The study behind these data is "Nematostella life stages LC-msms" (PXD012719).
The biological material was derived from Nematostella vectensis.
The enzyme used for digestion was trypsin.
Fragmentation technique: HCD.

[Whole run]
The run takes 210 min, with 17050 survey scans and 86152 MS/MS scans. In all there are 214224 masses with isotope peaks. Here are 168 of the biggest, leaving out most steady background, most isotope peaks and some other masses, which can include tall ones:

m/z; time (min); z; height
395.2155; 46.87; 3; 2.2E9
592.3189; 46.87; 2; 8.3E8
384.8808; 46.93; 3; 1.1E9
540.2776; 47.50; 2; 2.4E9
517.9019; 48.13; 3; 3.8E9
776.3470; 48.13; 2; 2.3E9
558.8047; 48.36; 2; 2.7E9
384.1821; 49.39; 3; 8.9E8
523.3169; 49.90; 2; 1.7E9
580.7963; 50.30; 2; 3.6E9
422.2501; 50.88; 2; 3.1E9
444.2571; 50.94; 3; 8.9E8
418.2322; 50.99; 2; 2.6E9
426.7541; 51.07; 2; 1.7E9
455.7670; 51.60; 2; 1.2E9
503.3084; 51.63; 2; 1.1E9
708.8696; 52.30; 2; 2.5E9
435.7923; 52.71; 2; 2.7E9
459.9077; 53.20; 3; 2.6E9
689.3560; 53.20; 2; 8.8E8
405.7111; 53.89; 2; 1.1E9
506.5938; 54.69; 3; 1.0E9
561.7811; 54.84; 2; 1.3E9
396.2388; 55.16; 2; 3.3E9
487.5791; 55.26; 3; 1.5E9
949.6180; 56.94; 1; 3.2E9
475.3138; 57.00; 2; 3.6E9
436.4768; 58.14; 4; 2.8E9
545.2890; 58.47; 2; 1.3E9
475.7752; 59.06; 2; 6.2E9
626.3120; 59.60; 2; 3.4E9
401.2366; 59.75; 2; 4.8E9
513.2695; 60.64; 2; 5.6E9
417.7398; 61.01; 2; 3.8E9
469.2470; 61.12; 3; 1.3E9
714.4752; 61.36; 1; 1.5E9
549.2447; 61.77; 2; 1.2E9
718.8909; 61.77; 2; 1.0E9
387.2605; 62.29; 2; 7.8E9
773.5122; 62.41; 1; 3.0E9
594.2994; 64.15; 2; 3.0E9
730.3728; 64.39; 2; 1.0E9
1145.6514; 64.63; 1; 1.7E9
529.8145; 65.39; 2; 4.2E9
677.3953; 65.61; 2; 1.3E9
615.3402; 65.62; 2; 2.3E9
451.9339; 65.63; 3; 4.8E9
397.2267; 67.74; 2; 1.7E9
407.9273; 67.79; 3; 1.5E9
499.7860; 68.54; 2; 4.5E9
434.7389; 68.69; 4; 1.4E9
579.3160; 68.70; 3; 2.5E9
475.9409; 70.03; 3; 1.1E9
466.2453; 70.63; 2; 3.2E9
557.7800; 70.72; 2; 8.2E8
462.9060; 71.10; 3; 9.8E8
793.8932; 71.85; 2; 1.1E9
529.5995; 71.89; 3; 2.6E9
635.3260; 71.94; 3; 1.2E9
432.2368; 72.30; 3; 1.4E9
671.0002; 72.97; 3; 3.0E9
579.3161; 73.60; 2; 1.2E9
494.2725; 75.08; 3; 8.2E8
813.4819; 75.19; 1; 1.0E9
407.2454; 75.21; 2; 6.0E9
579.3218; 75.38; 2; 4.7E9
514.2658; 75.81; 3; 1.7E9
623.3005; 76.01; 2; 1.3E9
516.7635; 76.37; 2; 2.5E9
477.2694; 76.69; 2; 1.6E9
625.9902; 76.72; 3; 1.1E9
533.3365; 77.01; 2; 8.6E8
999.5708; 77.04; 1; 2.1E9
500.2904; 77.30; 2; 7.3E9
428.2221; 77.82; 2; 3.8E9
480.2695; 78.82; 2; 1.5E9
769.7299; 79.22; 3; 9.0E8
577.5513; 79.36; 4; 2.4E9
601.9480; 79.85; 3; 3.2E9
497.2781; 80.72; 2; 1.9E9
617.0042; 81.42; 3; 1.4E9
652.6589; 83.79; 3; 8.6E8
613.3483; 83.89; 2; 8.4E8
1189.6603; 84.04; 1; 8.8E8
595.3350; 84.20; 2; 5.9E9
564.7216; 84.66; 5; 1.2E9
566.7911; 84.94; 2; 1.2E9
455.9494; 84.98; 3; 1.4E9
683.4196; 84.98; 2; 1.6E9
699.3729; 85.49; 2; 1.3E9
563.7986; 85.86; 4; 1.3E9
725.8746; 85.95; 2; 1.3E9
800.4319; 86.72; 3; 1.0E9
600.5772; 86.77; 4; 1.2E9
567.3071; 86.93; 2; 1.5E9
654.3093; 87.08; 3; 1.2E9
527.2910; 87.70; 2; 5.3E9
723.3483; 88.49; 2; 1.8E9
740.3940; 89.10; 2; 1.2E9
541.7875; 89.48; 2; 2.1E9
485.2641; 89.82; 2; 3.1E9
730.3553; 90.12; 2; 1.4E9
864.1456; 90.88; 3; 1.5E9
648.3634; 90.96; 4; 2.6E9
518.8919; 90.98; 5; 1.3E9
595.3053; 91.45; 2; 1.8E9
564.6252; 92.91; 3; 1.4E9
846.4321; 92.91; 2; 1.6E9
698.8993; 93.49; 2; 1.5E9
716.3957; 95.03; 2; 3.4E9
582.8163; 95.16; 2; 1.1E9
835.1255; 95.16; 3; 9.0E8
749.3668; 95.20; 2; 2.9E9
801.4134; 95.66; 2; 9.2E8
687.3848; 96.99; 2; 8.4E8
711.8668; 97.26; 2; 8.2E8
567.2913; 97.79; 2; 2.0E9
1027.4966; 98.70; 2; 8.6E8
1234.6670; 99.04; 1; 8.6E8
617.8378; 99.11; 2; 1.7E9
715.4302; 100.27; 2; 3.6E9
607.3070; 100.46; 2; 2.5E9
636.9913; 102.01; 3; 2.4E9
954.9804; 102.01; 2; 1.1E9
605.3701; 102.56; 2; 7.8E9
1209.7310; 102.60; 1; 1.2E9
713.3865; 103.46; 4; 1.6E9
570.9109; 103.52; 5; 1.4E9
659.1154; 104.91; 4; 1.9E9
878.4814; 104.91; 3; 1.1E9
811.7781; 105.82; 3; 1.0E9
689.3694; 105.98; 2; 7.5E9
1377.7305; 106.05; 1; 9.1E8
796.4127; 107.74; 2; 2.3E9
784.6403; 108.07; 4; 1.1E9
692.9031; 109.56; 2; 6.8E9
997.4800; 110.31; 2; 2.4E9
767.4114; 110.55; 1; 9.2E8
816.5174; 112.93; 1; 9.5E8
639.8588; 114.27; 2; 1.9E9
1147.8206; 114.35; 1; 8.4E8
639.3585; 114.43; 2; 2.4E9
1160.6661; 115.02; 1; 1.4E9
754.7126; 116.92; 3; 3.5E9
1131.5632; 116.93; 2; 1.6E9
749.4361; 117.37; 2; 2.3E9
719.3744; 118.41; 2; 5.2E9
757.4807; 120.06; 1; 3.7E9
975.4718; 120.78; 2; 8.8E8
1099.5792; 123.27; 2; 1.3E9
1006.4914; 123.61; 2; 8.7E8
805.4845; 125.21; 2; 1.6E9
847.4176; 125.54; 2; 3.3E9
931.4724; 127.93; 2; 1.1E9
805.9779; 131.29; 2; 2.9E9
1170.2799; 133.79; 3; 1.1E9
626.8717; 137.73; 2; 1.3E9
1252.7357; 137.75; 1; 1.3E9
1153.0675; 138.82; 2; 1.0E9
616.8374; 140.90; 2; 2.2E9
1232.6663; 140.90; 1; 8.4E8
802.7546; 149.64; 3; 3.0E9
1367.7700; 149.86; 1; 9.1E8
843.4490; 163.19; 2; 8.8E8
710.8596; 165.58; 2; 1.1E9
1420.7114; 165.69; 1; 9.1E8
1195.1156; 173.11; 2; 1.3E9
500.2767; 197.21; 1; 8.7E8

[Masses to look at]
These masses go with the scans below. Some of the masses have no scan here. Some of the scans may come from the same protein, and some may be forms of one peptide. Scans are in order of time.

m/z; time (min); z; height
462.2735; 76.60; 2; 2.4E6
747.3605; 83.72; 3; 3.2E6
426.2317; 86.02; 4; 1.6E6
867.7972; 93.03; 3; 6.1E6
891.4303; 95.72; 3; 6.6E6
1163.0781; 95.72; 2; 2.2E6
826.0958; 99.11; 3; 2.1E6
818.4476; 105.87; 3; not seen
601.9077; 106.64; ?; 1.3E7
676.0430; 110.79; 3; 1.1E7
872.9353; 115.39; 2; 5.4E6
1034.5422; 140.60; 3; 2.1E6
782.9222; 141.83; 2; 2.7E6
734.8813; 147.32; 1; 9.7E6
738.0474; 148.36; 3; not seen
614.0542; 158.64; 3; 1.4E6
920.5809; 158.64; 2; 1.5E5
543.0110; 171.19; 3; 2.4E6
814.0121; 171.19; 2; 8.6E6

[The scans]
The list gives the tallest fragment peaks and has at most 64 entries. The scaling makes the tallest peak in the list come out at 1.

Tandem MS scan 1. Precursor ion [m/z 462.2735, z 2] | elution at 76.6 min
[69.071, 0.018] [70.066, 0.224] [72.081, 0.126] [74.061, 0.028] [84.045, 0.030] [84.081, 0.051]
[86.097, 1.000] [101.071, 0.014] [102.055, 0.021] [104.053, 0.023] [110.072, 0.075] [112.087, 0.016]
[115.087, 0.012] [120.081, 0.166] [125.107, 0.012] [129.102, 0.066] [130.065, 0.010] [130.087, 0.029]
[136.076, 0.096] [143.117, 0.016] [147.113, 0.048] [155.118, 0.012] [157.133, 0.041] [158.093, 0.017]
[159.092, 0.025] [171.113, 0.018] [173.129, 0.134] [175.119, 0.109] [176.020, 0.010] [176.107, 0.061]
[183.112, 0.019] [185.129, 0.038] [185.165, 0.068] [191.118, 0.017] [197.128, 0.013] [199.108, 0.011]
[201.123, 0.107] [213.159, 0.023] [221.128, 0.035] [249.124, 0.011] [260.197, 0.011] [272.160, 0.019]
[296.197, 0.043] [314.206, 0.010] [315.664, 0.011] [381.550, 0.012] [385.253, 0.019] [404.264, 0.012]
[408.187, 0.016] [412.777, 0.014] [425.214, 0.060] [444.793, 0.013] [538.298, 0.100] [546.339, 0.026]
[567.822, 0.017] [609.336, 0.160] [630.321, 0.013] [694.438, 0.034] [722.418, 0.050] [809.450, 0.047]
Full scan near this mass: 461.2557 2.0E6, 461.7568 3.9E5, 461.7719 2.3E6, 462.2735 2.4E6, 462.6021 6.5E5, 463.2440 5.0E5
Ranked matches:
- LSIAISYR isolated at M+1 [confident]
Protein: Leukotriene A(4) hydrolase (NEMVEDRAFT_v1g247046, A7SS27)
Peak annotations: imm(L/I) at 86.097 | y5+ at 609.336 | a2+ at 173.129 | y1+ at 175.119 | b2+ at 201.123 | y4+ at 538.298 | imm(Y) at 136.076 | y3+ at 425.214 | y6+ at 722.418 | y7+ at 809.450 | b3-H2O+ at 296.197 | internal IA-CO at 157.133 | internal IA at 185.129 | internal SIA at 272.160 | b2-H2O+ at 183.112 | y1-NH3+ at 158.093 | y3-NH3+ at 408.187 | imm(R-NH3) at 112.087 | b3+ at 314.206

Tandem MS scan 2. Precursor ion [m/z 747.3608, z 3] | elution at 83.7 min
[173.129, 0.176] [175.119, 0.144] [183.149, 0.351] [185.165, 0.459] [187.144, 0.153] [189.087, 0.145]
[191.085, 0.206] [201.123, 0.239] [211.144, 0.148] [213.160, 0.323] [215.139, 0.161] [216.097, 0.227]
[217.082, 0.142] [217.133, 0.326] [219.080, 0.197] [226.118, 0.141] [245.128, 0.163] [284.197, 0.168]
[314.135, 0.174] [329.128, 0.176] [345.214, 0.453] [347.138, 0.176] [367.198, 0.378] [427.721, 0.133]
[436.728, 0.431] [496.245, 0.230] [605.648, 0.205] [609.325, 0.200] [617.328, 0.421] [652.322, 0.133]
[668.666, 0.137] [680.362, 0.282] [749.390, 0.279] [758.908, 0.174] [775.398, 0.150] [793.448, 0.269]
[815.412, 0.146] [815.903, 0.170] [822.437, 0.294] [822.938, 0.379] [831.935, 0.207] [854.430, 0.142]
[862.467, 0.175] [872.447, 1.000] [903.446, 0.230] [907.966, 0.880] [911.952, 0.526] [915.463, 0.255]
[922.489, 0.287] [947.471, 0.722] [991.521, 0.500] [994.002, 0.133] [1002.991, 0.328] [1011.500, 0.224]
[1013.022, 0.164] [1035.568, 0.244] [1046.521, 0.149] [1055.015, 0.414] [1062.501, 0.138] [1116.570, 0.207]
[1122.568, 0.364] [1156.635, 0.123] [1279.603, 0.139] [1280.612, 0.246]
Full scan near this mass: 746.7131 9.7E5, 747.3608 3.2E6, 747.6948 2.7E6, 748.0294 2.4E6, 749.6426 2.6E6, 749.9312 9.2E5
Ranked matches:
- MSQAC[+57.0215]EQQNKLELALEGYK [confident]
Protein: Tetratricopeptide repeat protein 19, mitochondrial (NEMVEDRAFT_v1g240214, A7RRN8)
Peak annotations: y16++ at 947.471 | y15++ at 911.952 | y18++ at 1055.015 | y14-H2O++ at 822.938 | y3+ at 367.198 | y17-NH3++ at 1002.991 | y8+ at 922.489 | y6+ at 680.362 | y7+ at 793.448 | y9+ at 1035.568 | y15-NH3++ at 903.446 | y4+ at 496.245 | y17++ at 1011.500 | y14++ at 831.935 | a2+ at 191.085 | y5+ at 609.325 | b2+ at 219.080 | b3+ at 347.138 | b3-H2O+ at 329.128 | y13-NH3++ at 758.908

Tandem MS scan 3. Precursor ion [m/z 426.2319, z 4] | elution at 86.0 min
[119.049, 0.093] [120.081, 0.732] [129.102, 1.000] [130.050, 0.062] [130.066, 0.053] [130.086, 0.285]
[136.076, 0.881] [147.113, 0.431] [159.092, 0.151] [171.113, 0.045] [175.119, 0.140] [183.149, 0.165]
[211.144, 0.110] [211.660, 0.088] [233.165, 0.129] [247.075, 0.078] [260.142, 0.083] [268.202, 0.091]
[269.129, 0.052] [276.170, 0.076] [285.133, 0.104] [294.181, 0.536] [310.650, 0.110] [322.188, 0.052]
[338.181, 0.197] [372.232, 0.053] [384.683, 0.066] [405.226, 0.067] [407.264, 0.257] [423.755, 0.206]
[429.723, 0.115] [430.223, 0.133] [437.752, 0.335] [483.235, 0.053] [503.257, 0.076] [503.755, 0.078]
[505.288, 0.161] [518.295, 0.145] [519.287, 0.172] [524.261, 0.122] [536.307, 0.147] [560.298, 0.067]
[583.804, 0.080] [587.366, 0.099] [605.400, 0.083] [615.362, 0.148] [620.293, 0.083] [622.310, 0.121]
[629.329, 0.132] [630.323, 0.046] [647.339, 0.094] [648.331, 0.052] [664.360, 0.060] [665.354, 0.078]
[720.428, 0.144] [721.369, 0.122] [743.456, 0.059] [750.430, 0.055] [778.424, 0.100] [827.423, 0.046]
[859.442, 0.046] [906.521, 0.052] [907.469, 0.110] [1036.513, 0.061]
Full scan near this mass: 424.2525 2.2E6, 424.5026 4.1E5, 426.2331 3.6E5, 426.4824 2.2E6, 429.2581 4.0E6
Ranked matches:
- MKFTRPLYEELFK [confident]
Protein: Leukotriene A(4) hydrolase (NEMVEDRAFT_v1g247046, A7SS27)
Peak annotations: y1-H2O+ at 129.102 | imm(Y) at 136.076 | imm(F) at 120.081 | y2+ at 294.181 | y1+ at 147.113 | b7++ at 437.752 | y1-NH3+ at 130.086 | y3+ at 407.264 | b8++ at 519.287 | internal PL-CO at 183.149 | y4+ at 536.307 | y4-H2O+ at 518.295 | internal PL at 211.144 | b5-NH3+ at 647.339 | b2+ at 260.142 | b9++ at 583.804 | y5+ at 665.354 | y2-H2O+ at 276.170 | internal FTR at 405.226 | b5+ at 664.360 | b10++ at 648.331

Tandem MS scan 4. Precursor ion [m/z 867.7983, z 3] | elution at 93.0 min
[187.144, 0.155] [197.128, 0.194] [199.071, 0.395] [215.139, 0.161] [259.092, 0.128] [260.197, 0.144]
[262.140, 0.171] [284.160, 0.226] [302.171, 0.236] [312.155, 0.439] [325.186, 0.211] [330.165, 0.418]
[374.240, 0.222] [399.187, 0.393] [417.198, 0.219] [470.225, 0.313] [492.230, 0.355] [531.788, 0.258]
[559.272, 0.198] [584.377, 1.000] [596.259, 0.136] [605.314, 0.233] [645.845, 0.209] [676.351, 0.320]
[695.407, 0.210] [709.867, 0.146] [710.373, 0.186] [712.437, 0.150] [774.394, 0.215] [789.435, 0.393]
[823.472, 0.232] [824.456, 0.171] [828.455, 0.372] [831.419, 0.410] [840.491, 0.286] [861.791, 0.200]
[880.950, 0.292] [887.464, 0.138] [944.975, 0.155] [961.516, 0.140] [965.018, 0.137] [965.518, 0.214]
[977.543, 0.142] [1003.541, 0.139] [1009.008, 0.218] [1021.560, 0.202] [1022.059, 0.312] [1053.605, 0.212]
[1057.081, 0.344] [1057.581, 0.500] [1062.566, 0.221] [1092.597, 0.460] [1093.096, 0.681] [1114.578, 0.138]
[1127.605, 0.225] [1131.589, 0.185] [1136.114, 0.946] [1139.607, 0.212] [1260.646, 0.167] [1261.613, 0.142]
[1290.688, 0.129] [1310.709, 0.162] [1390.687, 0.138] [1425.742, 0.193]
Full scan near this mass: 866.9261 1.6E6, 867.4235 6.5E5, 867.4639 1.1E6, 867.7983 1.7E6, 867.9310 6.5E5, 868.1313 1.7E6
Ranked matches:
- [+43.0058]-SSLSAAIRPHIDQENVQQPLNLK [possible]
Protein: Securin (NEMVEDRAFT_v1g240312, A7RS36), if the peptide is right
Peak annotations: y5+ at 584.377 | y20++ at 1136.114 | y19++ isotope at 1093.096 | y18++ isotope at 1057.581 | y19++ at 1092.597 | y18++ at 1057.081 | y17++ isotope at 1022.059 | y7+ at 840.491 | y7-NH3+ at 823.472 | y20-NH3++ at 1127.605 | y3+ at 374.240 | y16++ isotope at 965.518 | y9+ at 1053.605 | internal PLN at 325.186 | y6-NH3+ at 695.407 | y17++ at 1021.560 | parent-H2O+++ at 861.791 | y12+ at 1425.742 | b13++ at 710.373 | y22+++ at 824.456 | y11+ at 1310.709 | y6+ at 712.437 | y2+ at 260.197 | b20++ at 1114.578 | y16++ at 965.018

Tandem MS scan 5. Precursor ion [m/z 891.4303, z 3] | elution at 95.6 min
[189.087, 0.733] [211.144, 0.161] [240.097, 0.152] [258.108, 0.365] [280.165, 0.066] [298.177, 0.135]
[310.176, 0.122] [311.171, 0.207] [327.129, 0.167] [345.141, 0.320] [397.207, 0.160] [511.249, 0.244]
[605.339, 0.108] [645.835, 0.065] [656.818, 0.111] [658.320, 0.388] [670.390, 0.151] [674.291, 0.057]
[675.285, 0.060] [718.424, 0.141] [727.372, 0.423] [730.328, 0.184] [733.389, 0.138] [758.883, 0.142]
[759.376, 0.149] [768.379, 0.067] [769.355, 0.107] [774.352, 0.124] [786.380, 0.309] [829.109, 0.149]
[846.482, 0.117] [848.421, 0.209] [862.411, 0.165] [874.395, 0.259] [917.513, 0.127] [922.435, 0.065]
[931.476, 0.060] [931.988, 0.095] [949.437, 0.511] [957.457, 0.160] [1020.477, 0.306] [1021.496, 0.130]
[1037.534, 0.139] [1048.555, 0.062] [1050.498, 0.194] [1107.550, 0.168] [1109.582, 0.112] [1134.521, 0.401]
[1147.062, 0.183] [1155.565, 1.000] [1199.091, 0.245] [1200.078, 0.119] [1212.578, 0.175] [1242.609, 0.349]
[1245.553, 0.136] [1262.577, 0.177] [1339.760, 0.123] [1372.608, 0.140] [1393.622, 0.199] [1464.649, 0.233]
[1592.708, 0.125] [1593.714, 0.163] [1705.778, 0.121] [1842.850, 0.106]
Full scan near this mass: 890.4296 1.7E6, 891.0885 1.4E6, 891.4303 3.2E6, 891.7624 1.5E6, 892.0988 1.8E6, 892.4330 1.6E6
Ranked matches:
- TSSSPLSVAHLQAMQNAYQFNSYK [confident]
Protein: Leukotriene A(4) hydrolase (NEMVEDRAFT_v1g247046, A7SS27)
Peak annotations: y20++ at 1155.565 | b2+ at 189.087 | y7+ at 949.437 | y9+ at 1134.521 | y5+ at 658.320 | b3-H2O+ at 258.108 | y22++ at 1242.609 | b4-H2O+ at 345.141 | y6+ at 786.380 | y8+ at 1020.477 | y21++ at 1199.091 | y4+ at 511.249 | y12+ at 1464.649 | y11+ at 1393.622 | y18++ at 1050.498 | y20-NH3++ at 1147.062 | y10+ at 1262.577 | b17++ at 862.411 | y13+ isotope at 1593.714 | internal PL at 211.144 | y16++ at 957.457 | y3+ at 397.207 | b8+ at 759.376 | y10-NH3+ at 1245.553 | internal SPL at 298.177 | y13+ at 1592.708 | y2+ at 310.176 | y14+ at 1705.778 | internal PLSVAH at 605.339 | y6-NH3+ at 769.355 | y15+ at 1842.850 | internal SPL-H2O at 280.165

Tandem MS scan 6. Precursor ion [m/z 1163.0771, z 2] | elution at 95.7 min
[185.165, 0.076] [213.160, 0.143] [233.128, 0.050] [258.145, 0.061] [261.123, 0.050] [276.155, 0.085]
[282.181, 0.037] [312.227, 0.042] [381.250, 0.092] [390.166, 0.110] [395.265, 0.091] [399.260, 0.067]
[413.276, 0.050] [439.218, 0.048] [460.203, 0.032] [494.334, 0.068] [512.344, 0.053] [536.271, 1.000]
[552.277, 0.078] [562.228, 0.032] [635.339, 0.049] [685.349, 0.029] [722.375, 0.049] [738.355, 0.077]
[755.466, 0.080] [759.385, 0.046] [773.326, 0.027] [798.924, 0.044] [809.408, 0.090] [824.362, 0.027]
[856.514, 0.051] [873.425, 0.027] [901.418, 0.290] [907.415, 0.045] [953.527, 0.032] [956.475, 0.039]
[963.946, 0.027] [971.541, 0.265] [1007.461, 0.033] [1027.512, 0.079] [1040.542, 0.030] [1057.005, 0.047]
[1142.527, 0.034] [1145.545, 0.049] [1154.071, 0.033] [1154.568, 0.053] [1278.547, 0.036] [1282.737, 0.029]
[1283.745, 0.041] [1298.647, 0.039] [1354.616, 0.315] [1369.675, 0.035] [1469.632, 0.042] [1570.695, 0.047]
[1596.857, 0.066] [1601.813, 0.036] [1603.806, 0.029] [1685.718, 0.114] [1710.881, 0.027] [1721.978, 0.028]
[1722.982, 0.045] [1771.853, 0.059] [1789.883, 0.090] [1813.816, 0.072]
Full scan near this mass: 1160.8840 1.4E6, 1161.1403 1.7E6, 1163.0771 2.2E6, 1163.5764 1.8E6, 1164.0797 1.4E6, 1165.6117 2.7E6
Ranked matches:
- LVVSLKDTDPDDAFSSVPYEK [confident]
Protein: Leukotriene A(4) hydrolase (NEMVEDRAFT_v1g247046, A7SS27)
Peak annotations: y4+ at 536.271 | y12+ at 1354.616 | b9+ at 971.541 | b2+ at 213.160 | y15+ at 1685.718 | internal PYE at 390.166 | b4-H2O+ at 381.250 | y7+ at 809.408 | b17+ at 1789.883 | y2+ at 276.155 | b7+ at 755.466 | y9+ at 1027.512 | a2+ at 185.165 | y16+ at 1813.816 | b5-H2O+ at 494.334 | b4+ at 399.260 | y2-H2O+ at 258.145 | b17-H2O+ at 1771.853 | parent-NH3++ at 1154.568 | b5+ at 512.344 | b8+ at 856.514 | internal PY at 261.123 | internal PY-CO at 233.128 | y5+ at 635.339 | y6+ at 722.375 | y3+ at 439.218 | y19++ at 1057.005 | y14+ at 1570.695 | y16++ at 907.415 | b3+ at 312.227 | y13+ at 1469.632 | b12+ at 1298.647 | y8+ at 956.475 | b13+ at 1369.675 | y10+ at 1142.527 | y18++ at 1007.461 | parent-H2O++ at 1154.071 | internal KDTD at 460.203 | b9-H2O+ at 953.527 | b13++ at 685.349 | b15+ at 1603.806 | y17++ at 963.946

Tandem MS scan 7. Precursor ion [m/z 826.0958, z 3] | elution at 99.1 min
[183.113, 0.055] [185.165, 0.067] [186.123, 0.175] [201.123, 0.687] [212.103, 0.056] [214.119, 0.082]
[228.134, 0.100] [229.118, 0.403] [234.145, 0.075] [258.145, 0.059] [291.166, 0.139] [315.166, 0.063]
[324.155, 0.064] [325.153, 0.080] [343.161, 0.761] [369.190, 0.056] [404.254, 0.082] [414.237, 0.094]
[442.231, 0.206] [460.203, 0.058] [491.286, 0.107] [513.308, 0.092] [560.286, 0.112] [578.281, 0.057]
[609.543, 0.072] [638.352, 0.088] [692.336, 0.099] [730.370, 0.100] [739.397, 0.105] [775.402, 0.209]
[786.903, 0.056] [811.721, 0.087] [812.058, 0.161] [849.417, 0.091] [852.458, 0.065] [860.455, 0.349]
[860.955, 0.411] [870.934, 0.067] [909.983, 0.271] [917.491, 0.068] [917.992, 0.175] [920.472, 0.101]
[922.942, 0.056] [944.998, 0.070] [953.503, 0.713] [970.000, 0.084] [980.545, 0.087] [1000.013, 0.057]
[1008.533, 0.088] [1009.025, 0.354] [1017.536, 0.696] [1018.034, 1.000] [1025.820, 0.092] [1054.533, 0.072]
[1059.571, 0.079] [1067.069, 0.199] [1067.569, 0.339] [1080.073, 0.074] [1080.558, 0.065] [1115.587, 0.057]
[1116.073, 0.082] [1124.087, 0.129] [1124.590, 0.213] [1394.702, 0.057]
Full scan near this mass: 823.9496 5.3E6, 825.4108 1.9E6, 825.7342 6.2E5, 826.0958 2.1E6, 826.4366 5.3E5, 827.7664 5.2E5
Ranked matches:
- DLNVQSVAVRPSNDQLTFSLGSK isolated at M+1 [probable]
Protein: Leukotriene A(4) hydrolase (NEMVEDRAFT_v1g247046, A7SS27)
Peak annotations: y19++ isotope at 1018.034 | b3+ at 343.161 | y18++ at 953.503 | y19++ at 1017.536 | a2+ at 201.123 | y16++ isotope at 860.955 | b2+ at 229.118 | y19-NH3++ at 1009.025 | y16++ at 860.455 | y20++ isotope at 1067.569 | y17++ at 909.983 | y21++ isotope at 1124.590 | y14++ at 775.402 | b4+ at 442.231 | y20++ at 1067.069 | internal NV-CO at 186.123 | y3+ at 291.166 | y21++ at 1124.087 | y5+ at 491.286 | y7+ at 739.397 | internal LN at 228.134 | a4+ at 414.237 | y6+ at 638.352 | y19-H2O++ at 1008.533 | y9+ at 980.545 | internal NV at 214.119 | y4+ at 404.254 | b3-H2O+ at 325.153 | y2+ at 234.145 | y18-NH3++ at 944.998 | a3+ at 315.166 | internal SVA at 258.145 | y21-NH3++ at 1115.587

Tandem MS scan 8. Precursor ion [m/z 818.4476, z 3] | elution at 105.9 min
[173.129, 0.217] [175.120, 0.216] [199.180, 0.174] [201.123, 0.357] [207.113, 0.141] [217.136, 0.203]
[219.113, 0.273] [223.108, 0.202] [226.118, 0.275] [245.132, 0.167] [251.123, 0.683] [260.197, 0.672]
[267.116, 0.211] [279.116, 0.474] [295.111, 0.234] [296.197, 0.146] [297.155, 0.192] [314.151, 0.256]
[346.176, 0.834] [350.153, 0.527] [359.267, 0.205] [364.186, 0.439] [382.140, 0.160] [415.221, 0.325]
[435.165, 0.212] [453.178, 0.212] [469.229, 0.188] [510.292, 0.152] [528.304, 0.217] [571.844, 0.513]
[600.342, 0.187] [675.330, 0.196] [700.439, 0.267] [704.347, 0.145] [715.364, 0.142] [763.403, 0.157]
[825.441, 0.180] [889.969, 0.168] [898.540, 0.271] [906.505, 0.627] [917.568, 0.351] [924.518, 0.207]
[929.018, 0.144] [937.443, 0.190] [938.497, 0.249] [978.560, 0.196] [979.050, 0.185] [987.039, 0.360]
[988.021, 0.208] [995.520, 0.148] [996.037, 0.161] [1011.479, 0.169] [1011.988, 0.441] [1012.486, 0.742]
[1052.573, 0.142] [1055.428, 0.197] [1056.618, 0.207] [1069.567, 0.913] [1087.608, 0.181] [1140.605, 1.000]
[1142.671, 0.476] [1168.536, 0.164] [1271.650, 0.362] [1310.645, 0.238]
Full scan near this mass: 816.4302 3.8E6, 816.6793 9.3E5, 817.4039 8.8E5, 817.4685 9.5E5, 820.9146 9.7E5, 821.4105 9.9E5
Ranked matches:
- MFAFVDKDKDLPQSSAVSLILK isolated at M+1 [probable]
Protein: Securin (NEMVEDRAFT_v1g240312, A7RS36)
Peak annotations: a2+ at 251.123 | y2+ at 260.197 | b3+ at 350.153 | y11++ at 571.844 | y11+ at 1142.671 | b2+ at 279.116 | y9+ at 917.568 | b11+ at 1310.645 | y18++ at 978.560 | y20++ at 1087.608 | b12++ at 704.347 | y17++ at 929.018

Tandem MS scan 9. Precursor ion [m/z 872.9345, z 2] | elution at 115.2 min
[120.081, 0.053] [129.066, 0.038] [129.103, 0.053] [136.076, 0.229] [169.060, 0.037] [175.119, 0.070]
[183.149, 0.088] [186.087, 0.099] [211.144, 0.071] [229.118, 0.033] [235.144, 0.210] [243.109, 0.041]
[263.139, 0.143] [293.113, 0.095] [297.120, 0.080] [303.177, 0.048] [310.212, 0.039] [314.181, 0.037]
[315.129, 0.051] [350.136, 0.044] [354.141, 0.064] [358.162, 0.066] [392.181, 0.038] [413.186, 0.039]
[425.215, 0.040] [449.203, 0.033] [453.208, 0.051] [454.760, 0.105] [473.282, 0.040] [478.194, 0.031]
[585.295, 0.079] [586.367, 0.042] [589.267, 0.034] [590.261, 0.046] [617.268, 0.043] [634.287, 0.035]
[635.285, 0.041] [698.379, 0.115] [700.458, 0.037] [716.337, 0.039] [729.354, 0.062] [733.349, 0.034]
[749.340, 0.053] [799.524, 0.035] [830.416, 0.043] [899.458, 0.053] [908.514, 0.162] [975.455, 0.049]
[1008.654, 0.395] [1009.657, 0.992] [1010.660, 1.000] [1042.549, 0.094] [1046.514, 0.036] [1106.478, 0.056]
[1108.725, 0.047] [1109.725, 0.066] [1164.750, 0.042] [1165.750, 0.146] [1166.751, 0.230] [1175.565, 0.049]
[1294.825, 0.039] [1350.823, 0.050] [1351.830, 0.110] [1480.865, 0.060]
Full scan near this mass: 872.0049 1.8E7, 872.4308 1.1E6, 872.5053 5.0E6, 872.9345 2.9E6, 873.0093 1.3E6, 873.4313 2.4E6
Ranked matches:
- IDELVEFGLPNVDER [probable]
Protein: AAA+ ATPase domain-containing protein (NEMVEDRAFT_v1g165363, A7S1M1)
Peak annotations: y1+ at 175.119 | b3+ at 358.162 | y6+ at 729.354 | y8+ at 899.458 | imm(F) at 120.081 | y10+ at 1175.565 | b2+ at 229.118

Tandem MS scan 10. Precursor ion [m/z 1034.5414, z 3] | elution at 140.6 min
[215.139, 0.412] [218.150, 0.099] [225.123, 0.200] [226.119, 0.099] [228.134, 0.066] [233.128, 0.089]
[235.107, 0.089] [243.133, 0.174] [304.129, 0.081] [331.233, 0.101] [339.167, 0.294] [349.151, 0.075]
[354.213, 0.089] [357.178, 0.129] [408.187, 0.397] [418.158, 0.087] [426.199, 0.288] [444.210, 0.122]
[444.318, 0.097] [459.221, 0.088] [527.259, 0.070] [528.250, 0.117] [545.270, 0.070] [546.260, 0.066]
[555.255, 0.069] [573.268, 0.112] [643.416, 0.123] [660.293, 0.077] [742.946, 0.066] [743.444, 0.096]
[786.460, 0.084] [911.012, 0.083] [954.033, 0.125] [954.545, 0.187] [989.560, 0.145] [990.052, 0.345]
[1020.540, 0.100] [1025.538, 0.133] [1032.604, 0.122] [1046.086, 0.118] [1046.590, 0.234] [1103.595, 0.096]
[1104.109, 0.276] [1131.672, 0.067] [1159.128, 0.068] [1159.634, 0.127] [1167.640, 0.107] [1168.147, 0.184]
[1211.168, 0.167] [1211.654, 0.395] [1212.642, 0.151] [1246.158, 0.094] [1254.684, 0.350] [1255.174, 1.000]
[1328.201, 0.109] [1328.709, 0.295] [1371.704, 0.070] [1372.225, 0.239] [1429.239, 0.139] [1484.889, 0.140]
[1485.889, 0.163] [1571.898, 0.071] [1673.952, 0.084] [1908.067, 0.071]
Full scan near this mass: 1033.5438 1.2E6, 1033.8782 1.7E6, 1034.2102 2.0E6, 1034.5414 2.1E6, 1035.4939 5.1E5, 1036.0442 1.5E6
Ranked matches:
- ELNSFSSQDIASFTSPQKVEFLAQLLAK isolated at M+3 [confident]
Protein: Leukotriene A(4) hydrolase (NEMVEDRAFT_v1g247046, A7SS27)
Peak annotations: a2+ at 215.139 | y23++ at 1254.684 | y24++ isotope at 1328.709 | b3-H2O+ at 339.167 | b4-H2O+ at 426.199 | y19++ isotope at 1046.590 | b2-H2O+ at 225.123 | y21++ isotope at 1168.147 | b2+ at 243.133 | y22++ at 1211.168 | y13+ isotope at 1485.889 | y18++ at 989.560 | y13+ at 1484.889 | b3+ at 357.178 | y21-NH3++ isotope at 1159.634 | y17++ at 954.033 | y6+ at 643.416 | y9+ at 1032.604 | b4+ at 444.210 | y19++ at 1046.086 | b5-H2O+ at 573.268 | y24++ at 1328.201 | y21++ at 1167.640 | y3+ at 331.233 | y2+ at 218.150 | internal PQ at 226.119 | y4+ at 444.318 | y20++ at 1103.595 | y13++ isotope at 743.444 | y23-NH3++ at 1246.158 | internal SF at 235.107 | internal PQK at 354.213 | internal SSQD at 418.158 | y14++ at 786.460 | b6-H2O+ at 660.293 | internal NSF at 349.151 | y14+ at 1571.898 | y25++ at 1371.704 | y21-NH3++ at 1159.128 | y10+ at 1131.672 | y13++ at 742.946 | internal LN at 228.134

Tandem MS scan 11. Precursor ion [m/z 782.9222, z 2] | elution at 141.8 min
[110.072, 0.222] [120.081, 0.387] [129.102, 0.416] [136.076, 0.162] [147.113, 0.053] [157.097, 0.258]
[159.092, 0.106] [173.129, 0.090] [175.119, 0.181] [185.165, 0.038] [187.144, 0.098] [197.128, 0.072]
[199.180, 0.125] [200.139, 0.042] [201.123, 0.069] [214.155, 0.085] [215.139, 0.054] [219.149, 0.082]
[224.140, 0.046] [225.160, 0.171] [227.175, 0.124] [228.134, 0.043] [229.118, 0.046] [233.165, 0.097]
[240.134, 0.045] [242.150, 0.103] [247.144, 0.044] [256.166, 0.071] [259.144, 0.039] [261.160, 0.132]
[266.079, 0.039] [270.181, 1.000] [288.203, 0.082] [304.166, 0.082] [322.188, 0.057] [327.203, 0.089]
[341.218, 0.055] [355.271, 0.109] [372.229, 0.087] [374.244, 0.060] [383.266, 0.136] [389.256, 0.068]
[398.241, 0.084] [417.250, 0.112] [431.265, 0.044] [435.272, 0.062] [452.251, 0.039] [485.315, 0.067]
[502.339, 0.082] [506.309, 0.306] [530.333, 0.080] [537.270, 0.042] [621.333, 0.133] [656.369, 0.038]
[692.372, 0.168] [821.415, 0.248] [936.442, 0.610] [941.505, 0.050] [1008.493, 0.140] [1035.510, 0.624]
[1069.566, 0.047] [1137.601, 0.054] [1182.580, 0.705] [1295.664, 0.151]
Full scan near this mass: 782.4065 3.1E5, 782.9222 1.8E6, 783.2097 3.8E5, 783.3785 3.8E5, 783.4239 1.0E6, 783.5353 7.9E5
Ranked matches:
- GVLLFVDEADAFLR [confident]
Protein: AAA+ ATPase domain-containing protein (NEMVEDRAFT_v1g165363, A7S1M1)
Peak annotations: b3+ at 270.181 | y10+ at 1182.580 | y9+ at 1035.510 | y8+ at 936.442 | a2+ at 129.102 | imm(F) at 120.081 | y4+ at 506.309 | b2+ at 157.097 | y7+ at 821.415 | y1+ at 175.119 | y6+ at 692.372 | y11+ at 1295.664 | b4+ at 383.266 | y5+ at 621.333 | internal LF at 261.160 | internal LL-CO at 199.180 | internal LL at 227.175 | a4+ at 355.271 | internal LF-CO at 233.165 | internal FV-CO at 219.149 | a5+ at 502.339 | y2+ at 288.203 | b5+ at 530.333 | y3+ at 435.272 | internal LLF at 374.244 | internal FV at 247.144

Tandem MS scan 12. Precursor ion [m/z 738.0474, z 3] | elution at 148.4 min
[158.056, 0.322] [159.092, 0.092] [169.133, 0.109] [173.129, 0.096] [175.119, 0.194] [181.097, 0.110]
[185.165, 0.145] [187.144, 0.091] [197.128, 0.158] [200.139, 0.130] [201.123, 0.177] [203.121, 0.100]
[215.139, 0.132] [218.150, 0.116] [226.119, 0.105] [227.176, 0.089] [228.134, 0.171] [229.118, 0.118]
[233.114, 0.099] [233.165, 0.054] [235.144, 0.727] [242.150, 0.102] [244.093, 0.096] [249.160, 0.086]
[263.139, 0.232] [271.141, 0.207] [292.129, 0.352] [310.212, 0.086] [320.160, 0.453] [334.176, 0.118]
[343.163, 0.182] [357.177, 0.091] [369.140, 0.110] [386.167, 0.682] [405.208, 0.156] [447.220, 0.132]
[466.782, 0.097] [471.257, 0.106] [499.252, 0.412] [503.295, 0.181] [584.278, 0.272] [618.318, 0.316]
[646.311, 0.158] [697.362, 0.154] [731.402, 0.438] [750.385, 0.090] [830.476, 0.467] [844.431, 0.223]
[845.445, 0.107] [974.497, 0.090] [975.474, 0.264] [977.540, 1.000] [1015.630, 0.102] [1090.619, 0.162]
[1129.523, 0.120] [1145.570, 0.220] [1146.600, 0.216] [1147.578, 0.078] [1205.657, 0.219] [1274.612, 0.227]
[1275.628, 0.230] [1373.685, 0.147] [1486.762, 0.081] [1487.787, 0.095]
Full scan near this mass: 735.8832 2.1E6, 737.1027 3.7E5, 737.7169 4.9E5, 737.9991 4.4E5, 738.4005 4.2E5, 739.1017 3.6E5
Ranked matches:
- VYGLYQLVEGLMFLHNDAK isolated at M+2 [confident]
Protein: Protein kinase domain-containing protein (NEMVEDRAFT_v1g100135, A7S0J5)
Peak annotations: a2+ at 235.144 | b3+ at 320.160 | y5+ at 584.278 | y8+ at 975.474 | b2+ at 263.139 | y11+ at 1274.612 | y7+ at 844.431 | y10+ at 1145.570 | y2-NH3+ at 201.123 | y6+ at 697.362 | y12+ at 1373.685 | y4+ at 447.220 | y2-H2O+ at 200.139 | internal YGL at 334.176 | y2+ at 218.150 | y17++ at 974.497 | y13+ at 1486.762

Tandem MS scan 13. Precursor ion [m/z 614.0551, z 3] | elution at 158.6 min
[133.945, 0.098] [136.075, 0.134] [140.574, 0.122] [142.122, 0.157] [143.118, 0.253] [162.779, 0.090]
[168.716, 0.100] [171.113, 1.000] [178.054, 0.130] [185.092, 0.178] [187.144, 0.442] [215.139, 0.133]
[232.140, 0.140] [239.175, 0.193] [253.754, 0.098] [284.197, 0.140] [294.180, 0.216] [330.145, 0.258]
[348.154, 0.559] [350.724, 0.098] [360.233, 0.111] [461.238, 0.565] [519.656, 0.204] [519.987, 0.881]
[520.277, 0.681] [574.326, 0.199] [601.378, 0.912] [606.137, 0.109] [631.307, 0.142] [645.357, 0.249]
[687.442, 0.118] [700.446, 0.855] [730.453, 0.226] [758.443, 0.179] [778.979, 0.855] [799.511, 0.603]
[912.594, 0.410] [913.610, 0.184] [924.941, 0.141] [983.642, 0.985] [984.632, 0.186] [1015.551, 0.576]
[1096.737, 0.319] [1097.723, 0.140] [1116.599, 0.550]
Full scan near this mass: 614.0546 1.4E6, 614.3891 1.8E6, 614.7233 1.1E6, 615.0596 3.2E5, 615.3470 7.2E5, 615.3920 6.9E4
Ranked matches:
- VAIPSYLIALVVGALKGR [confident]
Protein: Leukotriene A(4) hydrolase (NEMVEDRAFT_v1g247046, A7SS27)
Peak annotations: b2+ at 171.113 | y10+ at 983.642 | y6+ at 601.378 | y7+ at 700.446 | y15++ at 778.979 | y8+ at 799.511 | internal IPSY at 461.238 | internal PSY at 348.154 | y9+ at 912.594 | y11+ at 1096.737 | internal PSY-H2O at 330.145 | a2+ at 143.118 | internal PSYLIA at 645.357 | y14++ at 730.453 | y15+++ at 519.656 | internal PSYLI at 574.326 | internal PS at 185.092 | y2+ at 232.140 | b3+ at 284.197 | imm(Y) at 136.075 | y3+ at 360.233 | y7++ at 350.724

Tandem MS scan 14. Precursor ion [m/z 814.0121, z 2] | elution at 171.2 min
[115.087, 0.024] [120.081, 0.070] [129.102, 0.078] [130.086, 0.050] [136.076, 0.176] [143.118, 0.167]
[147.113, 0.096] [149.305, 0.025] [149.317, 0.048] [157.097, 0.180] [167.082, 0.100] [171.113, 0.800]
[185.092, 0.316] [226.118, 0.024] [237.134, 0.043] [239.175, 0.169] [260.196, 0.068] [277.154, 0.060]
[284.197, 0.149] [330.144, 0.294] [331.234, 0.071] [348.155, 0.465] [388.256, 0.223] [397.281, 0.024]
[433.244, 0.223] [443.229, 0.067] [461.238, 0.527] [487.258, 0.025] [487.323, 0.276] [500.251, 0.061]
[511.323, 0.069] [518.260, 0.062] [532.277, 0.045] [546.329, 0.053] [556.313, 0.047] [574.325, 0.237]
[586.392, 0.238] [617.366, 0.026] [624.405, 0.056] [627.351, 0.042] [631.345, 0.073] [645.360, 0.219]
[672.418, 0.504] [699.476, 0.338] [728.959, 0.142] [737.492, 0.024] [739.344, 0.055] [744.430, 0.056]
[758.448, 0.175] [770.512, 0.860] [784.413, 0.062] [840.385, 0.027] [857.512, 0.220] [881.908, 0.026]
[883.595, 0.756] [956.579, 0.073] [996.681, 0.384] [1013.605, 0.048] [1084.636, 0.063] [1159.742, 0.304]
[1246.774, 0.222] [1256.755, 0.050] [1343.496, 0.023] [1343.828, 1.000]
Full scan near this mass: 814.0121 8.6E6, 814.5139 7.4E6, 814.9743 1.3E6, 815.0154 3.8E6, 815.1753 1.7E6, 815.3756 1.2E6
Against scan 13, this peptide measures about 213.13 Da lighter. Recurring here: that scan's b2+ and b3+. Moved by the same mass: that scan's y7+ to 487.323 (y5+ here), y8+ to 586.392 (y6+ here), y9+ to 699.476 (y7+ here), y10+ to 770.512 (y8+ here), y11+ to 883.595 (y9+ here).
Ranked matches:
- VAIPSYLIALVVGALK [confident]
Protein: Leukotriene A(4) hydrolase (NEMVEDRAFT_v1g247046, A7SS27)
Peak annotations: y13+ at 1343.828 | y8+ at 770.512 | b2+ at 171.113 | y9+ at 883.595 | internal IPSY at 461.238 | y13++ at 672.418 | internal PSY at 348.155 | y10+ at 996.681 | y7+ at 699.476 | internal PS at 185.092 | y11+ at 1159.742 | internal PSY-H2O at 330.144 | y5+ at 487.323 | y6+ at 586.392 | internal PSYLI at 574.325 | y4+ at 388.256 | y12+ at 1246.774 | b8+ at 857.512 | internal PSYLIA at 645.360 | internal VG at 157.097 | imm(Y) at 136.076 | a2+ at 143.118 | b3+ at 284.197 | y14++ at 728.959 | internal PS-H2O at 167.082 | y1+ at 147.113 | y1-H2O+ at 129.102 | b6+ at 631.345 | y3+ at 331.234 | y2+ at 260.196 | internal YL at 277.154 | b7+ at 744.430 | y1-NH3+ at 130.086 | internal IALV at 397.281

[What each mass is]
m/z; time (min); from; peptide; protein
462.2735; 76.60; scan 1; LSIAISYR isolated at M+1; Leukotriene A(4) hydrolase (A7SS27)
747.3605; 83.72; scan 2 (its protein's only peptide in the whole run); MSQAC[+57.0215]EQQNKLELALEGYK; Tetratricopeptide repeat protein 19, mitochondrial (A7RRN8) (rests on one peptide)
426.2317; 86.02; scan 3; MKFTRPLYEELFK; Leukotriene A(4) hydrolase (A7SS27)
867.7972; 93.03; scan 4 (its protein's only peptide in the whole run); [+43.0058]-SSLSAAIRPHIDQENVQQPLNLK (only a guess); Securin (A7RS36), if the peptide is right (rests on one peptide)
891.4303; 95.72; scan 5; TSSSPLSVAHLQAMQNAYQFNSYK; Leukotriene A(4) hydrolase (A7SS27)
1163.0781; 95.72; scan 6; LVVSLKDTDPDDAFSSVPYEK; Leukotriene A(4) hydrolase (A7SS27)
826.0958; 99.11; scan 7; DLNVQSVAVRPSNDQLTFSLGSK isolated at M+1; Leukotriene A(4) hydrolase (A7SS27)
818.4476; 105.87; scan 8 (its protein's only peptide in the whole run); MFAFVDKDKDLPQSSAVSLILK isolated at M+1; Securin (A7RS36) (rests on one peptide)
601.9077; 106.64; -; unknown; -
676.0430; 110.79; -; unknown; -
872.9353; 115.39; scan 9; IDELVEFGLPNVDER; AAA+ ATPase domain-containing protein (A7S1M1)
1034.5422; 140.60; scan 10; ELNSFSSQDIASFTSPQKVEFLAQLLAK isolated at M+3; Leukotriene A(4) hydrolase (A7SS27)
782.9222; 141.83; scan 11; GVLLFVDEADAFLR; AAA+ ATPase domain-containing protein (A7S1M1)
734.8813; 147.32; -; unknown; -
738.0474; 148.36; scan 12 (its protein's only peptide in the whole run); VYGLYQLVEGLMFLHNDAK isolated at M+2; Protein kinase domain-containing protein (A7S0J5) (rests on one peptide)
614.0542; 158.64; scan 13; VAIPSYLIALVVGALKGR; Leukotriene A(4) hydrolase (A7SS27)
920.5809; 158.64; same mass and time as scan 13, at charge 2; VAIPSYLIALVVGALKGR; Leukotriene A(4) hydrolase (A7SS27)
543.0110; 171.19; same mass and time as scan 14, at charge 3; VAIPSYLIALVVGALK; Leukotriene A(4) hydrolase (A7SS27)
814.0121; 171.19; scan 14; VAIPSYLIALVVGALK; Leukotriene A(4) hydrolase (A7SS27)

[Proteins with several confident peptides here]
- Scans 1, 3, 5, 6, 7, 10, 13 and 14: 8 peptides of Leukotriene A(4) hydrolase (NEMVEDRAFT_v1g247046, A7SS27). These scans cover residues 55-77, 99-106, 194-211, 364-384, 483-534 and 568-580 of its 614 residues.
- Scans 9 and 11: 2 peptides of AAA+ ATPase domain-containing protein (NEMVEDRAFT_v1g165363, A7S1M1). These scans cover residues 409-422 and 471-485 of its 508 residues.